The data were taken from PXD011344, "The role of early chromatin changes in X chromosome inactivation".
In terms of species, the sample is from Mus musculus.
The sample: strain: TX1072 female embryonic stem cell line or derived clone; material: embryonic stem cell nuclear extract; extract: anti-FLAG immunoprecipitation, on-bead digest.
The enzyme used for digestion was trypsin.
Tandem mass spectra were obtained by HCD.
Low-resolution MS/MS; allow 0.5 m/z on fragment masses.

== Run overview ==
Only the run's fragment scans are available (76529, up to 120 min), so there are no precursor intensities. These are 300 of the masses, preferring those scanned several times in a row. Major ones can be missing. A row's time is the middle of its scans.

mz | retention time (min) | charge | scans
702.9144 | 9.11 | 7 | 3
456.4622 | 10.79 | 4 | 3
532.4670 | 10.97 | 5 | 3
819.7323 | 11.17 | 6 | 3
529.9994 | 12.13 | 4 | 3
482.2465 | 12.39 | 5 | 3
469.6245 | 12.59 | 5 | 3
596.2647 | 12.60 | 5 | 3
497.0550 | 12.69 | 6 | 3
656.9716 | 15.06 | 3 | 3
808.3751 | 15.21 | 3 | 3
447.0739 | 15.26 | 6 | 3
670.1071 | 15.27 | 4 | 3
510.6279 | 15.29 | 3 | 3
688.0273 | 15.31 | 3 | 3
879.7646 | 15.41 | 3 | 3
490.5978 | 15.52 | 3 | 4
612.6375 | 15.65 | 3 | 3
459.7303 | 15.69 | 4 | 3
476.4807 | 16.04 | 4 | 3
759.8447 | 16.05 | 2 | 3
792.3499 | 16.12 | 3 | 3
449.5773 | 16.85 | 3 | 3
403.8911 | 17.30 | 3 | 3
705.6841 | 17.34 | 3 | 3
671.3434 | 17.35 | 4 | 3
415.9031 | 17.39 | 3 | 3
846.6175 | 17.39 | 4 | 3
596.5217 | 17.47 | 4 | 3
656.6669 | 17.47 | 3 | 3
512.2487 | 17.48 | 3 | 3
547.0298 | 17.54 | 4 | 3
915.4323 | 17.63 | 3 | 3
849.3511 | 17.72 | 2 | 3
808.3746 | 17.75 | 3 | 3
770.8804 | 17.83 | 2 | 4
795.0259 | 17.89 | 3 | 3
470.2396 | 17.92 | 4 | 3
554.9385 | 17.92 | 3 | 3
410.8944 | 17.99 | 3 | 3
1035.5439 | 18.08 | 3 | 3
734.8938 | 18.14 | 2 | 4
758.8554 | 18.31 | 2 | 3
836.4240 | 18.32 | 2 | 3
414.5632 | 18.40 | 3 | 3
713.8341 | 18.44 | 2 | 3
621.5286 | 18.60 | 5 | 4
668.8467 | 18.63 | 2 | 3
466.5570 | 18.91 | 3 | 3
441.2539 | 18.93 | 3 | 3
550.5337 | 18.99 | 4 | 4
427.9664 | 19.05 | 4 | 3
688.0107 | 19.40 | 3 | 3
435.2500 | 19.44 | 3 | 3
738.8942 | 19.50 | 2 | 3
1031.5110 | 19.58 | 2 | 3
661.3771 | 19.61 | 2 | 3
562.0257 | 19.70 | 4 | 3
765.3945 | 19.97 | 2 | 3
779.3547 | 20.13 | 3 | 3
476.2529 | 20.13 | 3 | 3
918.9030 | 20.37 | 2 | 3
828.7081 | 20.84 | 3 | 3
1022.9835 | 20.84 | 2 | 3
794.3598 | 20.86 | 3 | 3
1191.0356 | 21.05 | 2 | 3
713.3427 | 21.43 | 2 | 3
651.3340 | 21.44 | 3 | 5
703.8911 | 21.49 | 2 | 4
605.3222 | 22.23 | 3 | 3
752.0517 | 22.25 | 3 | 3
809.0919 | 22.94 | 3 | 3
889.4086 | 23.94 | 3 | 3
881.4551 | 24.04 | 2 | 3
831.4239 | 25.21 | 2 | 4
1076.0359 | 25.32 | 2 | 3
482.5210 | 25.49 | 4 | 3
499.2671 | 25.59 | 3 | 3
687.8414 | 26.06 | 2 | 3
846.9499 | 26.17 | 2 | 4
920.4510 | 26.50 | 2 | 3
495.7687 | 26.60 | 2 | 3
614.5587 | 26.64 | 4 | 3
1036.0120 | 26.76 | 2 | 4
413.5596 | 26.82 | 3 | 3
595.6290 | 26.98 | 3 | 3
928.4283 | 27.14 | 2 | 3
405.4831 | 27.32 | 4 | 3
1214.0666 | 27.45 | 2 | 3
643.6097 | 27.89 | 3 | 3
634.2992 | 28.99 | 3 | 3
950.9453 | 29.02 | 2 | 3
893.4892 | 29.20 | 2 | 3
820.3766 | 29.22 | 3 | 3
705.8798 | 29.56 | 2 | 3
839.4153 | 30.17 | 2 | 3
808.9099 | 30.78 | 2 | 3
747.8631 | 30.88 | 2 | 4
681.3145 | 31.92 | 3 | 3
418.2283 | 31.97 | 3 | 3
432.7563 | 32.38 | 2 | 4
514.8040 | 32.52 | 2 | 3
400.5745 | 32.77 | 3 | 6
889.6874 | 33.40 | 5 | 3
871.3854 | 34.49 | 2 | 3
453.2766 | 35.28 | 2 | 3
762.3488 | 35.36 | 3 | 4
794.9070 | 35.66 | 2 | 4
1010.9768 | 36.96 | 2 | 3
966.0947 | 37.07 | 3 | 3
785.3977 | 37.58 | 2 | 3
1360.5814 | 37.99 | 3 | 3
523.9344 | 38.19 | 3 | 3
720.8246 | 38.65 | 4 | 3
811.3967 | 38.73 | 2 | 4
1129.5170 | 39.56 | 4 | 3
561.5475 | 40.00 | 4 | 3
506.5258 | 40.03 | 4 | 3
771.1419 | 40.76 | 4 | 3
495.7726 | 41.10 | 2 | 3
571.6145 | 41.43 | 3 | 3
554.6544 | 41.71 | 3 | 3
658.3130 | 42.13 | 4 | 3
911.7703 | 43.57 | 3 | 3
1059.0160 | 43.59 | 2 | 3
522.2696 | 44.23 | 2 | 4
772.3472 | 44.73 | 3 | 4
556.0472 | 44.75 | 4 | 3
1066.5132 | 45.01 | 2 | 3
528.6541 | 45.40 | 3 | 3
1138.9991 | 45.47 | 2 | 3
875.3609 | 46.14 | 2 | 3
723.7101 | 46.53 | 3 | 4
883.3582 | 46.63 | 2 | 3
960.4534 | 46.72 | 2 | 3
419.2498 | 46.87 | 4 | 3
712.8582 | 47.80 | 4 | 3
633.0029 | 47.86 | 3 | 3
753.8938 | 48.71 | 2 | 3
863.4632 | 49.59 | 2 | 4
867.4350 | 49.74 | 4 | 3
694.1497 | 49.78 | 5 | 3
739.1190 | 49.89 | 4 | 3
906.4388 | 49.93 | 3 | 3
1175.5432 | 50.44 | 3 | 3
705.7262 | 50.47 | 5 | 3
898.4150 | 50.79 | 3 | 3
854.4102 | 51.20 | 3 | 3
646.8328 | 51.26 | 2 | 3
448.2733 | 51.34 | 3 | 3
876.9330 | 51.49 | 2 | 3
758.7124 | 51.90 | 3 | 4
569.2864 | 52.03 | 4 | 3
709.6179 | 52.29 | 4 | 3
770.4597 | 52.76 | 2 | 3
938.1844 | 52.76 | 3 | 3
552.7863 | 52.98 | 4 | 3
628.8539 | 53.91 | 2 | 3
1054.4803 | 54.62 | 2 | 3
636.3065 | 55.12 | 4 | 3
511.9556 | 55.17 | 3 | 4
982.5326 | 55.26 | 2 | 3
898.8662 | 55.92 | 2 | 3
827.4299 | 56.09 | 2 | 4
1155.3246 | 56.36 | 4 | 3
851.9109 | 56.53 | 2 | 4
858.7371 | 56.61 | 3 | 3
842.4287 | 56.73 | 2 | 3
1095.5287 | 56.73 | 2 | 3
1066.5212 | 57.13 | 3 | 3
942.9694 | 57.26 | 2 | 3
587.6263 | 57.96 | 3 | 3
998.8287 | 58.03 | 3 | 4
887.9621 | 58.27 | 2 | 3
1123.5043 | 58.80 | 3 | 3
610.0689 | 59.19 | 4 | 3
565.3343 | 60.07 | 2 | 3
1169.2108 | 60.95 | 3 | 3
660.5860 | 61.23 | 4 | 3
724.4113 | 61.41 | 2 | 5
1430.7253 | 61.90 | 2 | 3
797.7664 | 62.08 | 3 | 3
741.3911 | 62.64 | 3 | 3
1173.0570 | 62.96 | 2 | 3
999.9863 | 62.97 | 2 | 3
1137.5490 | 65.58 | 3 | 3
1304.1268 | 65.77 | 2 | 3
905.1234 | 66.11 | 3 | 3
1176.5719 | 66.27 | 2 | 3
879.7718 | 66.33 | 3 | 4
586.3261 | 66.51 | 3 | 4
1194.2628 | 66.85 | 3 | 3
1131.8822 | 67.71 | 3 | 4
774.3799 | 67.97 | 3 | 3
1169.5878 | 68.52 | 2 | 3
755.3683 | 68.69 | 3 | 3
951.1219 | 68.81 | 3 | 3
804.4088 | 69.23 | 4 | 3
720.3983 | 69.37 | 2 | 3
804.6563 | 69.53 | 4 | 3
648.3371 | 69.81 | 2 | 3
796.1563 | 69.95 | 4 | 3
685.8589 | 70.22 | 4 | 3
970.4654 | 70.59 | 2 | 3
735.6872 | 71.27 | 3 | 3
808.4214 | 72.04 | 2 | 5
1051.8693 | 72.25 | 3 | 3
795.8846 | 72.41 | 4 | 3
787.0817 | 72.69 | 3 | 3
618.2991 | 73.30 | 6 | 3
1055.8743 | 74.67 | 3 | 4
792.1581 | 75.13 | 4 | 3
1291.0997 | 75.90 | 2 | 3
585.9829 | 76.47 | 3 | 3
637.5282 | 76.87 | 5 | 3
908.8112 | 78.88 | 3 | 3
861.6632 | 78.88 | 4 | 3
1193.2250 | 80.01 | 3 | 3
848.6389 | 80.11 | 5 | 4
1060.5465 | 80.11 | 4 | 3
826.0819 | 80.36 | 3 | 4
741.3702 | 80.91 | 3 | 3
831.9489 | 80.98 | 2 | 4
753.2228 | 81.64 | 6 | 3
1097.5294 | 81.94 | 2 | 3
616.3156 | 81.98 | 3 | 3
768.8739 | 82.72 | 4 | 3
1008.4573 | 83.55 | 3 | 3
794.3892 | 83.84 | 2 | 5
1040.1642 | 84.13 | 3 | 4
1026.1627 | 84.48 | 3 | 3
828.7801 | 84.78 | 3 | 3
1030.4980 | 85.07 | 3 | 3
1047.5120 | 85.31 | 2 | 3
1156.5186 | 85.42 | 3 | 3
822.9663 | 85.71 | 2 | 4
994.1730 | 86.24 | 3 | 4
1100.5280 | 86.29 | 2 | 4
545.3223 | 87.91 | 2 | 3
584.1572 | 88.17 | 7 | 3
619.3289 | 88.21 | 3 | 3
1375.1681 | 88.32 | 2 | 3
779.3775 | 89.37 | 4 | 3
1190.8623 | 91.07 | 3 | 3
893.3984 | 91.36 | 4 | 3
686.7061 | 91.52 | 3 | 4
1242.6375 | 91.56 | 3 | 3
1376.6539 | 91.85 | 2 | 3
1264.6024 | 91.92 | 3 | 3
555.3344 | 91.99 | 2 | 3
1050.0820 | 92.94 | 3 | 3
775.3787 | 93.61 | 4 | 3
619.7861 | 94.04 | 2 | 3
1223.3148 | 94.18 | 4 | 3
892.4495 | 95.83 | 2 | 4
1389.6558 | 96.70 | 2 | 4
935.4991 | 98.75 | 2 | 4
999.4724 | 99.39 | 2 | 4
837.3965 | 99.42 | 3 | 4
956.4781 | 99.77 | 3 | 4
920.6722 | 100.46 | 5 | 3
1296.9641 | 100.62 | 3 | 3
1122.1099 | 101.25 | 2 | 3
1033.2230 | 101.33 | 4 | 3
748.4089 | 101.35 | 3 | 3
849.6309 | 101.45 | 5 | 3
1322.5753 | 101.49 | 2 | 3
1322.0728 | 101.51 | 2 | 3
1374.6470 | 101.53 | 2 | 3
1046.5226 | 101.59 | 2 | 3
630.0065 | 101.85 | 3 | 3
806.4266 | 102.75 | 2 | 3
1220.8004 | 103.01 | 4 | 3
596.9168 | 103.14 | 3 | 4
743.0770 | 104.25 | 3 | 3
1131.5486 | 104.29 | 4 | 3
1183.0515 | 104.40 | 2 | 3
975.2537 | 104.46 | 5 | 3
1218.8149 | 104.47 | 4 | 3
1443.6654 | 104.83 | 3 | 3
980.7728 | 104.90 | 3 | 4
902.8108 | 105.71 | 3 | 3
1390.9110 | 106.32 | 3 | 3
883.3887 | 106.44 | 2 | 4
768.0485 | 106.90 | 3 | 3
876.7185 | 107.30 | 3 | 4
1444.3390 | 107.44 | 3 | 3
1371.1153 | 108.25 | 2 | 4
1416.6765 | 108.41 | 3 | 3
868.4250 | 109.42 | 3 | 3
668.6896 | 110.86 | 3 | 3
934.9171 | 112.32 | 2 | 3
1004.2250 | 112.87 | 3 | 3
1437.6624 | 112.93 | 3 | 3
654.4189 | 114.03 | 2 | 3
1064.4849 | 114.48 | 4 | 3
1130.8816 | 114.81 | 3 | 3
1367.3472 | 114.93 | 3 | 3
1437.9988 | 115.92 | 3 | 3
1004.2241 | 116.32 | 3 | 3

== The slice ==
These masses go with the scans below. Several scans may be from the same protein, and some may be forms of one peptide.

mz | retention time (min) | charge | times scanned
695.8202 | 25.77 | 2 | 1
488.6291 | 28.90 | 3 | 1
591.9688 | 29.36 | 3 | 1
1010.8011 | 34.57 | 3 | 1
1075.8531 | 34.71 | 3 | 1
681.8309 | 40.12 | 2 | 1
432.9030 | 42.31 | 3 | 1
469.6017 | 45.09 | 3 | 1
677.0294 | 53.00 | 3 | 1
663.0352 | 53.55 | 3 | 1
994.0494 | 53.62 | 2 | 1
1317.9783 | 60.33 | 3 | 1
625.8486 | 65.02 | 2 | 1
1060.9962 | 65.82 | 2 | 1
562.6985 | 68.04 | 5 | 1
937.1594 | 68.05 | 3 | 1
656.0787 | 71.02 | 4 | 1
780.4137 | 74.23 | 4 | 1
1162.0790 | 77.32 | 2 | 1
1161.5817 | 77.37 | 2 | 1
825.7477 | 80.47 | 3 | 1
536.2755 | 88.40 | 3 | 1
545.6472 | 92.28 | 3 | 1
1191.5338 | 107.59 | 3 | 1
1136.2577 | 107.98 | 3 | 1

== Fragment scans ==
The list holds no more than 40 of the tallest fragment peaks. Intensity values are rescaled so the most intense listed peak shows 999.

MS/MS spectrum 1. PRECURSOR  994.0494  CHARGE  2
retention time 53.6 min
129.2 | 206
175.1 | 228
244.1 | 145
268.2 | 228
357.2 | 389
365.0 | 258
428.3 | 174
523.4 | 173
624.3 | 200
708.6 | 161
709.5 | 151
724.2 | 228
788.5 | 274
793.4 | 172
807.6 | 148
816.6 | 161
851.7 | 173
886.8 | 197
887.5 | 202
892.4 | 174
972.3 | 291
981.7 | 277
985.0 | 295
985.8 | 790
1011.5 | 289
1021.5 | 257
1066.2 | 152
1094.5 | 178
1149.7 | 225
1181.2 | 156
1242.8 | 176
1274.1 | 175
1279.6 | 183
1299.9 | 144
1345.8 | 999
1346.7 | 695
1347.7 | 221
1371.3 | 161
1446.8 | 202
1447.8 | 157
Fragment matches: 175.1 is y1+; 268.2 is b3-H2O+; 357.2 is b4+; 523.4 is b6-H2O+; 624.3 is b7-H2O+; 724.2 is y13++; 793.4 is y7+; 851.7 is y16++; 892.4 is y8+; 985.0 is precursor-H2O++; 1021.5 is y9+; 1149.7 is y10+; 1345.8 is y12+; 1346.7 is y12+ iso1; 1446.8 is y13+; 1447.8 is y13+ iso1
Best candidate: LTAALATPVKEVSMGTIER, 99%

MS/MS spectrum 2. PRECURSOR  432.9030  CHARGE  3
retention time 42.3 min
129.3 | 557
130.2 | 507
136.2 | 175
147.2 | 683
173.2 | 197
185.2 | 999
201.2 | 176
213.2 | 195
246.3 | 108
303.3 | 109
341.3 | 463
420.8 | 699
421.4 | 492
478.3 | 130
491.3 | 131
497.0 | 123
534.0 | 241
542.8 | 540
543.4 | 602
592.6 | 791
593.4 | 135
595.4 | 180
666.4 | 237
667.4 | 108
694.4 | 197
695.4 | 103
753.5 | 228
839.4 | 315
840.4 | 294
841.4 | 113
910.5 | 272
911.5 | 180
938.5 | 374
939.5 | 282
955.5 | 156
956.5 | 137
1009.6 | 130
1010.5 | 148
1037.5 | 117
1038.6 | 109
Fragment matches: 129.3 is y1-H2O+; 147.2 is y1+; 185.2 is a2+; 213.2 is b2+; 246.3 is y2+; 303.3 is y3+; 420.8 is y7++; 478.3 is y8++; 534.0 is y9-H2O++; 542.8 is y9++; 592.6 is y10++; 955.5 is y8+
Best candidate: LVEDFRSFGVK, 99%

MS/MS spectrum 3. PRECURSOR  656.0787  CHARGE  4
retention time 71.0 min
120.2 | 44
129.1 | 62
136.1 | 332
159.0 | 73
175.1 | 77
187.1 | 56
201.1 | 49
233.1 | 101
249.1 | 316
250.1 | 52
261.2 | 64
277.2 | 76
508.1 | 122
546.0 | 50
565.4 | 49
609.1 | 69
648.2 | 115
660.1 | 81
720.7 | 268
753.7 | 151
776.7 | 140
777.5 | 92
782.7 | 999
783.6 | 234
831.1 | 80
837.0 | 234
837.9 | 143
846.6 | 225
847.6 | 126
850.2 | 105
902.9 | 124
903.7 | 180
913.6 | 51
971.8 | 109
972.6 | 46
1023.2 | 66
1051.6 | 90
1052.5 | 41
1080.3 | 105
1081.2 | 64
Fragment matches: 120.2 is Imm-F; 136.1 is Imm-Y; 175.1 is y1+; 249.1 is a2+; 277.2 is b2+; 508.1 is y9++; 565.4 is y10++; 609.1 is y11++; 648.2 is y17+++; 720.7 is y19+++; 753.7 is y20+++; 782.7 is y21+++; 837.0 is y22+++; 846.6 is y15++; 902.9 is y16++; 913.6 is b8-NH3+; 971.8 is y17++; 1023.2 is y18++; 1080.3 is y19++
Best candidate: LYSVNCHLNMETSDFLGGLRPVR, 99%

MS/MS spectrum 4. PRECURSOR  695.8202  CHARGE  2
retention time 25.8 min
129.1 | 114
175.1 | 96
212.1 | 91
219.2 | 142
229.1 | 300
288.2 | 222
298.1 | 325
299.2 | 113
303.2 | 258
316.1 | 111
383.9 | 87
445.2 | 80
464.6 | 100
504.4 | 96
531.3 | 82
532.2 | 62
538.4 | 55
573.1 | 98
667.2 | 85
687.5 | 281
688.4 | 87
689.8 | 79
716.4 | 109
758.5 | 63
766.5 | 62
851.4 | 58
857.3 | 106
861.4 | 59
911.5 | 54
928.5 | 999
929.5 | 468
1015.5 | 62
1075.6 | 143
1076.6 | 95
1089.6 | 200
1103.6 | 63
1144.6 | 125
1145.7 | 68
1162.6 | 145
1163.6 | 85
Fragment matches: 175.1 is y1+; 212.1 is b2-NH3+; 229.1 is b2+; 288.2 is a3+; 298.1 is b3-H2O+; 316.1 is b3+; 445.2 is b4-H2O+; 464.6 is y8++; 538.4 is y9++; 716.4 is y6+; 911.5 is y8-NH3+; 928.5 is y8+; 929.5 is y8+ iso1; 1015.5 is b9-NH3+; 1075.6 is y9+; 1076.6 is y9+ iso1; 1144.6 is y10-H2O+; 1145.7 is y10-H2O+ iso1; 1162.6 is y10+; 1163.6 is y10+ iso1
Best candidate: NNSFPDENNIAR, 99%

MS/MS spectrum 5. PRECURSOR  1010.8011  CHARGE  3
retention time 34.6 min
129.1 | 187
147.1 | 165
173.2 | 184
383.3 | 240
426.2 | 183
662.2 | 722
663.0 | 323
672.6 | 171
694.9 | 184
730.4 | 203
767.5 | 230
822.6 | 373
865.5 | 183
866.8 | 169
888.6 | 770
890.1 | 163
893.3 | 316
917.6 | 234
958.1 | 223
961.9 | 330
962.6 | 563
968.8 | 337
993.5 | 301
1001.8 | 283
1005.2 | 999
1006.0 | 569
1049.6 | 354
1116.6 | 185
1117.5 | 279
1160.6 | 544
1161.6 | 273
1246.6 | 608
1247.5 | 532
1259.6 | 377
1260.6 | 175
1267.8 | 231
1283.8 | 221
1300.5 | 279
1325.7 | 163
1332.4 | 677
Fragment matches: 129.1 is y1-H2O+; 147.1 is y1+; 173.2 is a2+; 383.3 is y3+; 672.6 is b12++; 730.4 is y6+; 822.6 is b15++; 893.3 is y16++; 962.6 is b26+++; 1005.2 is precursor-H2O+++; 1117.5 is b10+; 1160.6 is y10+; 1161.6 is y10+ iso1; 1246.6 is b11+; 1247.5 is b11+ iso1; 1259.6 is y11+; 1260.6 is y11+ iso1; 1325.7 is b12-H2O+
Best candidate: TVGTDRETEQEPTQAQVEDADAFEHVK, 90%

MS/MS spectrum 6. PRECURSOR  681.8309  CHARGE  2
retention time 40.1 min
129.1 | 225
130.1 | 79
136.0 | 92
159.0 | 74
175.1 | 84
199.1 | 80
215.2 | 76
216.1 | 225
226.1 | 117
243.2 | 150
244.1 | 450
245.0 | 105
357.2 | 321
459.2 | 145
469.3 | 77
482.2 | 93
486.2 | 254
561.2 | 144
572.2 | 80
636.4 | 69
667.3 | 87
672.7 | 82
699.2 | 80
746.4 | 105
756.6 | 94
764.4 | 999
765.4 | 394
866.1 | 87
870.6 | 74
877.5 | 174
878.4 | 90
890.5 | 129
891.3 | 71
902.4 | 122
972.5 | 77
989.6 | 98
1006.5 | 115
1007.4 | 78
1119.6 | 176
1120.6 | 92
Fragment matches: 129.1 is y1-H2O+; 136.0 is Imm-Y; 216.1 is a2+; 226.1 is b2-H2O+; 244.1 is b2+; 357.2 is b3+; 469.3 is b4-NH3+; 482.2 is y4+; 486.2 is b4+; 667.3 is y6+; 672.7 is precursor-H2O++; 746.4 is y7-H2O+; 764.4 is y7+; 765.4 is y7+ iso1; 877.5 is y8+; 878.4 is y8+ iso1; 1006.5 is y9+; 1007.4 is y9+ iso1; 1119.6 is y10+; 1120.6 is y10+ iso1
Best candidate: NELEIPGQYDGK, 99%

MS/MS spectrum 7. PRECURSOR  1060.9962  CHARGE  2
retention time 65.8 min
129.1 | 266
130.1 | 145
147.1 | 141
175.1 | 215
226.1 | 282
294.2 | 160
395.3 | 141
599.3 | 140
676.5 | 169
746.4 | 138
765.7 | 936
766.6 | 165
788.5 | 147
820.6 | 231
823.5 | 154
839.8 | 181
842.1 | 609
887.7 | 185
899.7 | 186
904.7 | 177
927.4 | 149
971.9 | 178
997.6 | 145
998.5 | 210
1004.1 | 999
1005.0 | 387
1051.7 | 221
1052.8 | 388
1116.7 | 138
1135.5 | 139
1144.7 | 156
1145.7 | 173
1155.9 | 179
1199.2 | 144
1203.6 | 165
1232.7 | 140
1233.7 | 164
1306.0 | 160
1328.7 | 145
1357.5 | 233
Fragment matches: 129.1 is y1-H2O+; 147.1 is y1+; 294.2 is y2+; 395.3 is y3+; 599.3 is y5+; 746.4 is y6+; 765.7 is y13++; 887.7 is y15++; 1052.8 is precursor-NH3++; 1116.7 is y9+; 1203.6 is y10+; 1357.5 is b12-H2O+
Best candidate: SMEEDPQTSKEIFGFTFK, 99%

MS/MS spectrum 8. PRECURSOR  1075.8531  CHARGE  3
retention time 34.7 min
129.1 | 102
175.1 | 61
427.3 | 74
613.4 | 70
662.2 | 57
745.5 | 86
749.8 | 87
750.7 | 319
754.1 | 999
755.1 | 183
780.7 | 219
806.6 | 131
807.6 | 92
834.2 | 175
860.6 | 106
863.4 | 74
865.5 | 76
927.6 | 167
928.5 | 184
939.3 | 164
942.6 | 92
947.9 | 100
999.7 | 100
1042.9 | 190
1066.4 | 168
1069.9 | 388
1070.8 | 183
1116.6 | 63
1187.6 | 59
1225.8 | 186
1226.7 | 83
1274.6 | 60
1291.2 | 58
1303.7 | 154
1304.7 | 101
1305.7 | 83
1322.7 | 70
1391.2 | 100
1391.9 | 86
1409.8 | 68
Fragment matches: 129.1 is y1-H2O+; 427.3 is b4-H2O+; 613.4 is y11++; 754.1 is y14++; 927.6 is y26+++; 928.5 is y8+; 947.9 is b18-H2O++; 999.7 is y28+++; 1069.9 is precursor-H2O+++; 1187.6 is b11+; 1225.8 is y11+; 1226.7 is y11+ iso1; 1274.6 is b12+; 1391.2 is y26++; 1391.9 is y13-H2O+; 1409.8 is y13+
Best candidate: LDSEPSETAKESSDNQPPSPSLPEELKGQK as its M+1 isotope, 50%; LDSEPSETAKESSDN[Deamidated]QPPSPSLPEELKGQK, 5%

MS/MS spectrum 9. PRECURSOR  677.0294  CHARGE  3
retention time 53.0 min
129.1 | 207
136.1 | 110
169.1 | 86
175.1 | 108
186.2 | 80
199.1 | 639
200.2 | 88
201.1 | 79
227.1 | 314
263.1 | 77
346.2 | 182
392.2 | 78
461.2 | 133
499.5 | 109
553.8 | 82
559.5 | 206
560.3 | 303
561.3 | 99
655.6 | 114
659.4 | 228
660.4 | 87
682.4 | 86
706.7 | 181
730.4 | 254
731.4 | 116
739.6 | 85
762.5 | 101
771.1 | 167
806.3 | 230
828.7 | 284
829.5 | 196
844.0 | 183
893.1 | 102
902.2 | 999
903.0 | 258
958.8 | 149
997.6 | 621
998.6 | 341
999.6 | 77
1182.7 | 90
Fragment matches: 175.1 is y1+; 199.1 is a2+; 227.1 is b2+; 346.2 is y3+; 461.2 is y4+; 499.5 is y10++; 560.3 is y5+; 561.3 is y5+ iso1; 659.4 is y6+; 660.4 is y6+ iso1; 706.7 is y14++; 730.4 is y7+; 731.4 is y7+ iso1; 771.1 is y15++; 828.7 is y16++; 893.1 is y17-H2O++; 902.2 is y17++; 958.8 is y18++; 997.6 is y10+; 998.6 is y10+ iso1; 1182.7 is y12+
Best candidate: LLFDETQGKPAVAVVDNGR, 99%

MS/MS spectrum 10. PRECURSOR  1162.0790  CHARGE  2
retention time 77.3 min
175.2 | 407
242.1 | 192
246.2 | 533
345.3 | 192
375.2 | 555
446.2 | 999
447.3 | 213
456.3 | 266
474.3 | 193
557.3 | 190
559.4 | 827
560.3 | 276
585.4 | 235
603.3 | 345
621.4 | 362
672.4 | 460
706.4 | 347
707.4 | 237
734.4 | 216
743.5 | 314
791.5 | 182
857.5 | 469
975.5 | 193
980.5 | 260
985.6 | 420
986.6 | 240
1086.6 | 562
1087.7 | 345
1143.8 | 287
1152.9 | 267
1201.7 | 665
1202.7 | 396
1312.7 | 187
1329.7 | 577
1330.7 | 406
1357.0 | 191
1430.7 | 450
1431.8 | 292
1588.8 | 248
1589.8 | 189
Fragment matches: 175.2 is y1+; 246.2 is y2+; 375.2 is y3+; 446.2 is y4+; 447.3 is y4+ iso1; 474.3 is b5-H2O+; 559.4 is y5+; 560.3 is y5+ iso1; 603.3 is b6-H2O+; 621.4 is b6+; 672.4 is y6+; 706.4 is a7+; 734.4 is b7+; 743.5 is y7+; 791.5 is b8+; 857.5 is y8+; 975.5 is b10-H2O+; 985.6 is y9+; 986.6 is y9+ iso1; 1086.6 is y10+; 1087.7 is y10+ iso1; 1152.9 is precursor-H2O++; 1201.7 is y11+; 1202.7 is y11+ iso1; 1312.7 is y12-NH3+; 1329.7 is y12+; 1330.7 is y12+ iso1; 1430.7 is y13+; 1431.8 is y13+ iso1; 1588.8 is y15+; 1589.8 is y15+ iso1
Best candidate: GIFSSELGTTQDTQNALLAEAR as its M+1 isotope, 85%

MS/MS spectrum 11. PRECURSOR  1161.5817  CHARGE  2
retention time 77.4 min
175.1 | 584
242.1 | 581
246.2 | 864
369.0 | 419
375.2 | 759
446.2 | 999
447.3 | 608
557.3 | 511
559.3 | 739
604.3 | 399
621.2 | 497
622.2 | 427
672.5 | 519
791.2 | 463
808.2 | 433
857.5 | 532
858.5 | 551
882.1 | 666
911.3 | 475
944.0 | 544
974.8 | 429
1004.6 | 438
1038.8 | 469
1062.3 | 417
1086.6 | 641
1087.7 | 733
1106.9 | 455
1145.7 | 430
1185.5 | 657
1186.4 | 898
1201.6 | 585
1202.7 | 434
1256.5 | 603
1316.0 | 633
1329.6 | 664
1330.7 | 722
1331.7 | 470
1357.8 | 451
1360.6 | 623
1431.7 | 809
Fragment matches: 175.1 is y1+; 246.2 is y2+; 375.2 is y3+; 446.2 is y4+; 559.3 is y5+; 621.2 is b6+; 857.5 is y8+; 1086.6 is y10+; 1201.6 is y11+; 1202.7 is y11+ iso1; 1329.6 is y12+
Best candidate: GIFSSELGTTQDTQNALLAEAR, 99%

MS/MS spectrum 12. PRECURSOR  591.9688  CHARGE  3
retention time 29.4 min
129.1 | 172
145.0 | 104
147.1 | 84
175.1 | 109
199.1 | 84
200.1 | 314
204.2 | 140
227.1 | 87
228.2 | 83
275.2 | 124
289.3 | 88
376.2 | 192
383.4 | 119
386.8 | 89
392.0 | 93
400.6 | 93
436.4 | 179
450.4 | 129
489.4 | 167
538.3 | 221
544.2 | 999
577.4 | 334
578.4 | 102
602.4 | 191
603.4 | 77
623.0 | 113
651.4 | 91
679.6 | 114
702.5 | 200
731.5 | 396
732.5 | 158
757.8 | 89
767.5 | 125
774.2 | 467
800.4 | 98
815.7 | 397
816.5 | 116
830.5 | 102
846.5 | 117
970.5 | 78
Fragment matches: 129.1 is y1-H2O+; 145.0 is b2+; 147.1 is y1+; 204.2 is y2+; 275.2 is y3+; 376.2 is y4+; 489.4 is y5+; 544.2 is y15+++; 602.4 is y6+; 603.4 is y6+ iso1; 702.5 is y13++; 731.5 is y7+; 732.5 is y7+ iso1; 815.7 is y15++; 830.5 is y8+
Best candidate: GSPESKDNEVELLTAGK, 99%

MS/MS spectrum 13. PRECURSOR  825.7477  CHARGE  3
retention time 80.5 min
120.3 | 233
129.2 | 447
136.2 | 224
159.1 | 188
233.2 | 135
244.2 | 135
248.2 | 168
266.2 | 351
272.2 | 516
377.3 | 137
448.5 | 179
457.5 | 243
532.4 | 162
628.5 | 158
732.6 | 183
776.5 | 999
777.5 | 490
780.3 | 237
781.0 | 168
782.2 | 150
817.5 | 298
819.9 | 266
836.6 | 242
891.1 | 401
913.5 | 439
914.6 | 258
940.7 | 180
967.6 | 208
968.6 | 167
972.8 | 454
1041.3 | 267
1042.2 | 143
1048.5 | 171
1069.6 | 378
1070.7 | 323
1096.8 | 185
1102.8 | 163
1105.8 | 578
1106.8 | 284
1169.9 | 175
Fragment matches: 120.3 is Imm-F; 159.1 is Imm-W; 248.2 is b2-H2O+; 266.2 is b2+; 272.2 is y2+; 377.3 is b3-H2O+; 457.5 is y7++; 532.4 is y4+; 628.5 is y10++; 732.6 is b12++; 776.5 is y6+; 777.5 is y6+ iso1; 780.3 is y19+++; 819.9 is precursor-H2O+++; 913.5 is y7+; 914.6 is y7+ iso1; 967.6 is y16++; 972.8 is b16++; 1041.3 is y17++; 1069.6 is y9+; 1070.7 is y9+ iso1; 1096.8 is y18-H2O++; 1102.8 is b18++; 1105.8 is y18++; 1169.9 is y19++
Best candidate: HKEFTSIDDFWGVHPFFIPR, 99%

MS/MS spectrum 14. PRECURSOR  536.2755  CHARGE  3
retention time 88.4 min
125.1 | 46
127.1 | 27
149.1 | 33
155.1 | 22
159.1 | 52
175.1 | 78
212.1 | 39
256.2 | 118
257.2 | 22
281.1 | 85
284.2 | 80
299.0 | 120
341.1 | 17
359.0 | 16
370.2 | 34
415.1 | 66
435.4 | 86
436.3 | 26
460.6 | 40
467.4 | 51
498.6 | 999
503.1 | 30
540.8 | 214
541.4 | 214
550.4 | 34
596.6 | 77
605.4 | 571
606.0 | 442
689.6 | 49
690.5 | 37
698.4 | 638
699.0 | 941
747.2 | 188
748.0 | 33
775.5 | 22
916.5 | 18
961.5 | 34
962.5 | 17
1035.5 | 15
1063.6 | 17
Fragment matches: 159.1 is Imm-W; 175.1 is y1+; 212.1 is b3+; 370.2 is a4+; 435.4 is y3+; 436.3 is y3+ iso1; 467.4 is y7++; 498.6 is y11+++; 540.8 is y8++; 550.4 is y4+; 596.6 is y9-H2O++; 605.4 is y9++; 698.4 is y10++; 747.2 is y11++; 775.5 is y12++
Best candidate: GGPWEFNLRDLFR, 99%

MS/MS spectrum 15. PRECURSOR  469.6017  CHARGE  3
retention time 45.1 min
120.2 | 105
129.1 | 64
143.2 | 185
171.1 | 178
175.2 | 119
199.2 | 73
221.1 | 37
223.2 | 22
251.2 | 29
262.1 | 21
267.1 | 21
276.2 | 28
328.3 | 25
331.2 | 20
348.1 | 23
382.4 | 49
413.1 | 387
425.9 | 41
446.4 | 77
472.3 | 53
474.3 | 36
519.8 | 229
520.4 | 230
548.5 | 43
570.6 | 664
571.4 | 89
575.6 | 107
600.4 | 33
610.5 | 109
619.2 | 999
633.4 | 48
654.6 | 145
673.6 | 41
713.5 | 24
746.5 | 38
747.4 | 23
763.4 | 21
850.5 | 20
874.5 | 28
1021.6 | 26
Fragment matches: 120.2 is Imm-F; 143.2 is a2+; 171.1 is b2+; 175.2 is y1+; 331.2 is y2+; 382.4 is y6++; 413.1 is y10+++; 446.4 is y7++; 519.8 is y8++; 570.6 is y9++; 619.2 is y10++; 633.4 is y5-NH3+; 654.6 is y11++; 746.5 is y6-NH3+; 747.4 is y6-NH3+ iso1; 763.4 is y6+; 874.5 is y7-NH3+; 1021.6 is y8-NH3+
Best candidate: VAPTFQLFATRR, 99%

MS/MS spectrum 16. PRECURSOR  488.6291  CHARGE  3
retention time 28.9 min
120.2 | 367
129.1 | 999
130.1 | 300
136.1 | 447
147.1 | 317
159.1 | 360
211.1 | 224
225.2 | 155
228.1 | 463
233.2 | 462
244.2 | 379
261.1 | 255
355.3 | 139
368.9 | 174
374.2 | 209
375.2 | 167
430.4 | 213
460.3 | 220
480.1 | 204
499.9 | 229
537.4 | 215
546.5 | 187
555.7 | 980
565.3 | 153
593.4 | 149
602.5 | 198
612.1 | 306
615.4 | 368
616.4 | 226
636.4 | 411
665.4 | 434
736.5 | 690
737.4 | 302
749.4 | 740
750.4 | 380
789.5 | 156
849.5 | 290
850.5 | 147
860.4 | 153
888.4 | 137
Fragment matches: 120.2 is Imm-F; 129.1 is y1-H2O+; 136.1 is Imm-Y; 147.1 is y1+; 225.2 is b2-NH3+; 355.3 is b3+; 368.9 is y6++; 546.5 is y9-H2O++; 555.7 is y9++; 612.1 is y10++; 615.4 is b5+; 665.4 is y5+; 736.5 is y6+; 737.4 is y6+ iso1; 849.5 is y7+; 850.5 is y7+ iso1
Best candidate: KIIPYIASQFRK, 99%

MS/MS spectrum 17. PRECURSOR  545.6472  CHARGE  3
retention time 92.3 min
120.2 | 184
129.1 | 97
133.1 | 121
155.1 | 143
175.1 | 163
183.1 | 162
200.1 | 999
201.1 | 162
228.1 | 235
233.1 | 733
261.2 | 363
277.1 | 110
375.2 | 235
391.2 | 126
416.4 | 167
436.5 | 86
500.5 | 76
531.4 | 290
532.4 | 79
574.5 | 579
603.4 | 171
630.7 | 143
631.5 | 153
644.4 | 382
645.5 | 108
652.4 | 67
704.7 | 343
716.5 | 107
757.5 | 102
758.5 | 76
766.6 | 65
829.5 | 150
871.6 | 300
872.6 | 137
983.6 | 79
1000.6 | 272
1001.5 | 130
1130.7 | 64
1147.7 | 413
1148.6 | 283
Fragment matches: 120.2 is Imm-F; 175.1 is y1+; 200.1 is a2+; 228.1 is b2+; 375.2 is b3+; 416.4 is y3+; 436.5 is y7++; 531.4 is y4+; 532.4 is y4+ iso1; 574.5 is y9++; 630.7 is y10++; 644.4 is y5+; 645.5 is y5+ iso1; 704.7 is y11++; 757.5 is y6+; 871.6 is y7+; 872.6 is y7+ iso1; 983.6 is y8-NH3+; 1000.6 is y8+; 1001.5 is y8+ iso1; 1130.7 is y9-NH3+; 1147.7 is y9+; 1148.6 is y9+ iso1
Best candidate: NLFIFENLIDLKR, 99%

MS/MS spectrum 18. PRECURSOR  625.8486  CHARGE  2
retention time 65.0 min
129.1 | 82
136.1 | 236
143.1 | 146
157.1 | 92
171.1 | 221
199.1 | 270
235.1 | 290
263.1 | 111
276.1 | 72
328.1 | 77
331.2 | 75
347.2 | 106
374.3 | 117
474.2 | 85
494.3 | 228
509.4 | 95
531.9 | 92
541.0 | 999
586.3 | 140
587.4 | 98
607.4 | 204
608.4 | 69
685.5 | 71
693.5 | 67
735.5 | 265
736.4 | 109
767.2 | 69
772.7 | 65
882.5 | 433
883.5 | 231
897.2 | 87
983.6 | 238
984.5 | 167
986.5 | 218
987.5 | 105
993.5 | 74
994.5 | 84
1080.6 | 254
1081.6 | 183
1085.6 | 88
Against scan 15, this peptide measures about 156.10 Da lighter. The peaks in common include that scan's b2+. Shifted by that mass, divided by the ion's charge: scan 15's y6+ to 607.4 (y5+ here), y10++ to 541.0 (y9++ here).
Fragment matches: 143.1 is a2+; 157.1 is y1-H2O+; 171.1 is b2+; 276.1 is y2+; 347.2 is y3+; 494.3 is y4+; 531.9 is y9-H2O++; 541.0 is y9++; 607.4 is y5+; 608.4 is y5+ iso1; 735.5 is y6+; 736.4 is y6+ iso1; 882.5 is y7+; 883.5 is y7+ iso1; 983.6 is y8+; 984.5 is y8+ iso1; 1080.6 is y9+; 1081.6 is y9+ iso1
Best candidate: VAPTFQLFATR, 99%

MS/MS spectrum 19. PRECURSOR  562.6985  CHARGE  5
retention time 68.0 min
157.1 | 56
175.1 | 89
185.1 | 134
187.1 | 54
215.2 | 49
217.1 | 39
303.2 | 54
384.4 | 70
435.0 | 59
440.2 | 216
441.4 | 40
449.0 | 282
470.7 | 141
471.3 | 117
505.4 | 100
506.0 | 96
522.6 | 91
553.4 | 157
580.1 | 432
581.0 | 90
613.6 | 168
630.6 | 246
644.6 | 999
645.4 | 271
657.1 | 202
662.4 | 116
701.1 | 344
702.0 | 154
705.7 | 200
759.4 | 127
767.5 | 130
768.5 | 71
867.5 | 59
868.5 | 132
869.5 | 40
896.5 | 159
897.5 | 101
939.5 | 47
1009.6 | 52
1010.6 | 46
Fragment matches: 157.1 is y1-H2O+; 175.1 is y1+; 303.2 is y2+; 384.4 is y6++; 440.2 is y3+; 441.4 is y3+ iso1; 449.0 is b7++ or y7++; 470.7 is y12+++; 505.4 is y8++; 553.4 is y4+; 580.1 is b9++; 613.6 is y10++; 644.6 is b10++; 657.1 is y11++; 701.1 is b11++; 705.7 is y12++; 759.4 is b6+; 767.5 is y6+; 768.5 is y6+ iso1; 868.5 is a7+; 896.5 is y7+ or b7+; 1009.6 is y8+
Best candidate: NRFVELHFDELPSSELETILHKR, 99%

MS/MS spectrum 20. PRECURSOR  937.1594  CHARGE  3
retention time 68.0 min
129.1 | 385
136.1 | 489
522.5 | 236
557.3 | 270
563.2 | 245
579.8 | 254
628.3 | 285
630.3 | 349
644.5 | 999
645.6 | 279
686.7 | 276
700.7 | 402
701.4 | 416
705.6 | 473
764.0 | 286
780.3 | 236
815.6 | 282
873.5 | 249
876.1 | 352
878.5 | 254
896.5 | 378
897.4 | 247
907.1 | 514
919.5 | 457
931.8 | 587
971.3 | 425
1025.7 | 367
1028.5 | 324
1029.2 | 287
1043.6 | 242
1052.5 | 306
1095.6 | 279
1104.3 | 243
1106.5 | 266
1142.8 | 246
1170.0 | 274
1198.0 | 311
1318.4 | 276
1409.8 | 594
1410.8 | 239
Same neutral mass as scan 19, at another charge and at about the same time. Recurring here: scan 19's b9++, b10++, b11++ and y12++.
Fragment matches: 136.1 is b2++; 522.5 is b8++; 579.8 is b9++; 628.3 is b5-H2O+; 644.5 is b10++; 700.7 is b11++; 705.6 is y12++; 878.5 is b7-H2O+ or y7-H2O+; 896.5 is y7+ or b7+; 1025.7 is b8-H2O+ or y17++; 1043.6 is b8+; 1318.4 is b22++; 1409.8 is y12+; 1410.8 is y12+ iso1
Best candidate: NRFVELHFDELPSSELETILHKR, 90%

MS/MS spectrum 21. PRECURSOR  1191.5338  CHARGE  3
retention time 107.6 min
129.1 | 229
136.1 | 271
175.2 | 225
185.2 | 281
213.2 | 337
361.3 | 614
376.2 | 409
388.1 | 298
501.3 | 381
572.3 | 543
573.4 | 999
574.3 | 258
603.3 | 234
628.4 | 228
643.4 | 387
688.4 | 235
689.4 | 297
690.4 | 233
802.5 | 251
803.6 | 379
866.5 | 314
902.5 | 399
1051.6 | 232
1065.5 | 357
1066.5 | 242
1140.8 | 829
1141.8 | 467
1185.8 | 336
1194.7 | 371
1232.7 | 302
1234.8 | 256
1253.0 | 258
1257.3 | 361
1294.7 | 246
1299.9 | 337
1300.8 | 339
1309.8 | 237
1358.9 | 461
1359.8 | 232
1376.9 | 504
Fragment matches: 136.1 is Imm-Y; 175.2 is y1+; 361.3 is y2+; 573.4 is y4+; 574.3 is y4+ iso1; 688.4 is y5+; 689.4 is b6-H2O+; 902.5 is y7+; 1065.5 is y8+; 1066.5 is y8+ iso1; 1194.7 is y9+
Best candidate: MSPDYLNPIFEHPLSECEFQEYTIDPDWR as its M+1 isotope, 85%

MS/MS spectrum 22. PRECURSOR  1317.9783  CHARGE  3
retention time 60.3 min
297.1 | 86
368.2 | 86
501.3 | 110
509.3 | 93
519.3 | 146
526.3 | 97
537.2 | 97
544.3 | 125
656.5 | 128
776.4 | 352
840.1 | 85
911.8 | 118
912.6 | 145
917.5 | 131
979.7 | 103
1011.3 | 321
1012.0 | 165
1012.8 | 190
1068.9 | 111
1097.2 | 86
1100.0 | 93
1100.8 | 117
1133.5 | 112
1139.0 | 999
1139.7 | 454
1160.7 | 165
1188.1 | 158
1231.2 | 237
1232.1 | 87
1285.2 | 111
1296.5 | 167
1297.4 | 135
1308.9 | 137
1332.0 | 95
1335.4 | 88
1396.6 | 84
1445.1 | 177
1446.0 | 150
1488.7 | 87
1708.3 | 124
Fragment matches: none made
Best candidate: no peptide assigned

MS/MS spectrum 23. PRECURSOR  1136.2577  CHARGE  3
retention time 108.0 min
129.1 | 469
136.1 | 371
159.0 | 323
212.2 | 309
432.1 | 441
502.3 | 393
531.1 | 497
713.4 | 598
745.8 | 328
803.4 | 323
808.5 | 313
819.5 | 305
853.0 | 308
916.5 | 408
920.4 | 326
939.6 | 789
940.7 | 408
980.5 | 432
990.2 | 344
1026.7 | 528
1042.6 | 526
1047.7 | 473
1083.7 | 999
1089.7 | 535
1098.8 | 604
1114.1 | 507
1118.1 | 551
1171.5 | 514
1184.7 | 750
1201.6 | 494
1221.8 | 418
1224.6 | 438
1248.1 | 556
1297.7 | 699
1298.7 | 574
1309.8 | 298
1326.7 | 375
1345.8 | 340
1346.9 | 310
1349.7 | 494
Fragment matches: 129.1 is y1-H2O+; 136.1 is Imm-Y; 502.3 is y4+; 713.4 is b7+; 939.6 is y8+; 940.7 is y8+ iso1; 990.2 is b20-H2O++; 1026.7 is y9+; 1083.7 is y10+; 1184.7 is y11+; 1297.7 is y12+; 1298.7 is y12+ iso1
Best candidate: FLGAPNLPVYTVDCSSSGTSILTGSPIQVQNIK, 90%

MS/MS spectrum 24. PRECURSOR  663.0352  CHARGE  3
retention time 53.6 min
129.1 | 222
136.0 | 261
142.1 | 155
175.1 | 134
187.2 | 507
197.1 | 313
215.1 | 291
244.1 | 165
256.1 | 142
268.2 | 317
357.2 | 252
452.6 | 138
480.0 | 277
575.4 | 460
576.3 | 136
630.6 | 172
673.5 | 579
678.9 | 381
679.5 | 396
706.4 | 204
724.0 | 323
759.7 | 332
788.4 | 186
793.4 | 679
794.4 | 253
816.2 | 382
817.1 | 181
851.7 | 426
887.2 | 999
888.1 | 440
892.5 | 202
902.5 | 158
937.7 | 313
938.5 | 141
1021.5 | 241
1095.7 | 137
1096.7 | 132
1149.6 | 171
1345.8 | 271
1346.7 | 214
The same neutral mass as scan 1, at another charge and at about the same time. Recurring here: scan 1's y1+, y7+, y8+, y9+, y10+, y12+, y13++ and y16++.
Fragment matches: 175.1 is y1+; 187.2 is a2+; 197.1 is b2-H2O+; 215.1 is b2+; 268.2 is b3-H2O+; 357.2 is b4+; 575.4 is y5+ or y10++; 673.5 is y12++; 706.4 is y6+; 724.0 is y13++; 759.7 is y14++; 793.4 is y7+; 794.4 is y7+ iso1; 816.2 is y15++; 851.7 is y16++; 887.2 is y17++; 892.5 is y8+; 937.7 is y18++; 1021.5 is y9+; 1095.7 is b11+; 1149.6 is y10+; 1345.8 is y12+; 1346.7 is y12+ iso1
Best candidate: LTAALATPVKEVSMGTIER, 99%

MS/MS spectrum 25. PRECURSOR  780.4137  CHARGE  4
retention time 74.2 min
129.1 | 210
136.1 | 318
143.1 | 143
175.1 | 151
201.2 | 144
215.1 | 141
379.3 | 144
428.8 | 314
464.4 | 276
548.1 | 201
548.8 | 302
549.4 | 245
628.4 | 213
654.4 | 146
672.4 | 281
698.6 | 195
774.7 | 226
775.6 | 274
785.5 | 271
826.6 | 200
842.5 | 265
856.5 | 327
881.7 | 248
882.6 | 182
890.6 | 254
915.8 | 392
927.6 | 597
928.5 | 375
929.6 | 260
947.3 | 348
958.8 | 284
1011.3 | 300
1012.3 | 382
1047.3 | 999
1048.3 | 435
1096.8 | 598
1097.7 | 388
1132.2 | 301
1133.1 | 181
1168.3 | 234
Fragment matches: 129.1 is y1-H2O+; 428.8 is b8++; 464.4 is b9++; 549.4 is b11++; 654.4 is b6-H2O+; 672.4 is b6+; 698.6 is y18+++; 785.5 is b7+; 826.6 is y14++; 856.5 is b8+; 881.7 is y15-H2O++; 890.6 is y15++; 927.6 is b9+; 928.5 is b9+ iso1; 947.3 is y16++; 1047.3 is y18++; 1096.8 is y19++; 1132.2 is y20++
Best candidate: LREADSIAAVAELQQHIAELEIQKEEGK, 90%

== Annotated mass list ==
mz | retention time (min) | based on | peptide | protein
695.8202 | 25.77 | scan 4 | NNSFPDENNIAR | Evi5
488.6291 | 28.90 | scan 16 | KIIPYIASQFRK | Mdn1
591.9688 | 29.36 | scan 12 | GSPESKDNEVELLTAGK | Mdn1
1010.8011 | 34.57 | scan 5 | TVGTDRETEQEPTQAQVEDADAFEHVK | Mdn1
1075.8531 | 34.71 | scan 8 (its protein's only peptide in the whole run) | LDSEPSETAKESSDNQPPSPSLPEELKGQK as its M+1 isotope (uncertain) | Cracd, if the peptide is right (rests on one peptide)
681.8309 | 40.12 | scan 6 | NELEIPGQYDGK | Prkdc
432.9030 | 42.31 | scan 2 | LVEDFRSFGVK | Mdn1
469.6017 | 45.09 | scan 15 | VAPTFQLFATRR | Mdn1
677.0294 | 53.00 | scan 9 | LLFDETQGKPAVAVVDNGR | Smchd1
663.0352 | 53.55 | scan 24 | LTAALATPVKEVSMGTIER | Mdn1
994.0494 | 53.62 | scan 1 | LTAALATPVKEVSMGTIER | Mdn1
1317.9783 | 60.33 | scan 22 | unknown | -
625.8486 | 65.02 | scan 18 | VAPTFQLFATR | Mdn1
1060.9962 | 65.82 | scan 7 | SMEEDPQTSKEIFGFTFK | Prkdc
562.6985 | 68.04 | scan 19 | NRFVELHFDELPSSELETILHKR | Mdn1
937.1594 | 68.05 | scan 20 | NRFVELHFDELPSSELETILHKR | Mdn1
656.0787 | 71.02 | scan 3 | LYSVNCHLNMETSDFLGGLRPVR | Mdn1
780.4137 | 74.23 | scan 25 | LREADSIAAVAELQQHIAELEIQKEEGK | Evi5
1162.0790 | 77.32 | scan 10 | GIFSSELGTTQDTQNALLAEAR as its M+1 isotope | Prkdc
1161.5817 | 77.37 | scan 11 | GIFSSELGTTQDTQNALLAEAR | Prkdc
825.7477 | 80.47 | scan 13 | HKEFTSIDDFWGVHPFFIPR | Mdn1
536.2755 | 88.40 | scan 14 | GGPWEFNLRDLFR | Mdn1
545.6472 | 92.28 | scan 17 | NLFIFENLIDLKR | Prkdc
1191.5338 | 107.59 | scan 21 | MSPDYLNPIFEHPLSECEFQEYTIDPDWR as its M+1 isotope | Prkdc
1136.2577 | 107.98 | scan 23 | FLGAPNLPVYTVDCSSSGTSILTGSPIQVQNIK | Smchd1

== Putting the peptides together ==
- Scans 1, 2, 3, 5, 12, 13, 14, 15, 16, 18, 19, 20 and 24: 11 peptides of Midasin (Mdn1, A2ANY6). These scans cover residues 434-445, 1209-1231, 1407-1429, 1492-1508, 1689-1708, 1936-1948, 2194-2204, 4197-4215, 5120-5146 and 5350-5361 of its 5589 residues.
- Scans 4 and 25: 2 peptides of Ecotropic viral integration site 5 protein (Evi5, P97366). These scans cover residues 495-506 and 652-679 of its 809 residues.
- Scans 6, 7, 10, 11, 17 and 21: 5 peptides of DNA-dependent protein kinase catalytic subunit (Prkdc, P97313). These scans cover residues 237-254, 1971-1983, 2564-2592, 2942-2963 and 3697-3708 of its 4128 residues.
- Scans 9 and 23: 2 peptides of Structural maintenance of chromosomes flexible hinge domain-containing protein 1 (Smchd1, Q6P5D8). These scans cover residues 169-187 and 972-1004 of its 2007 residues.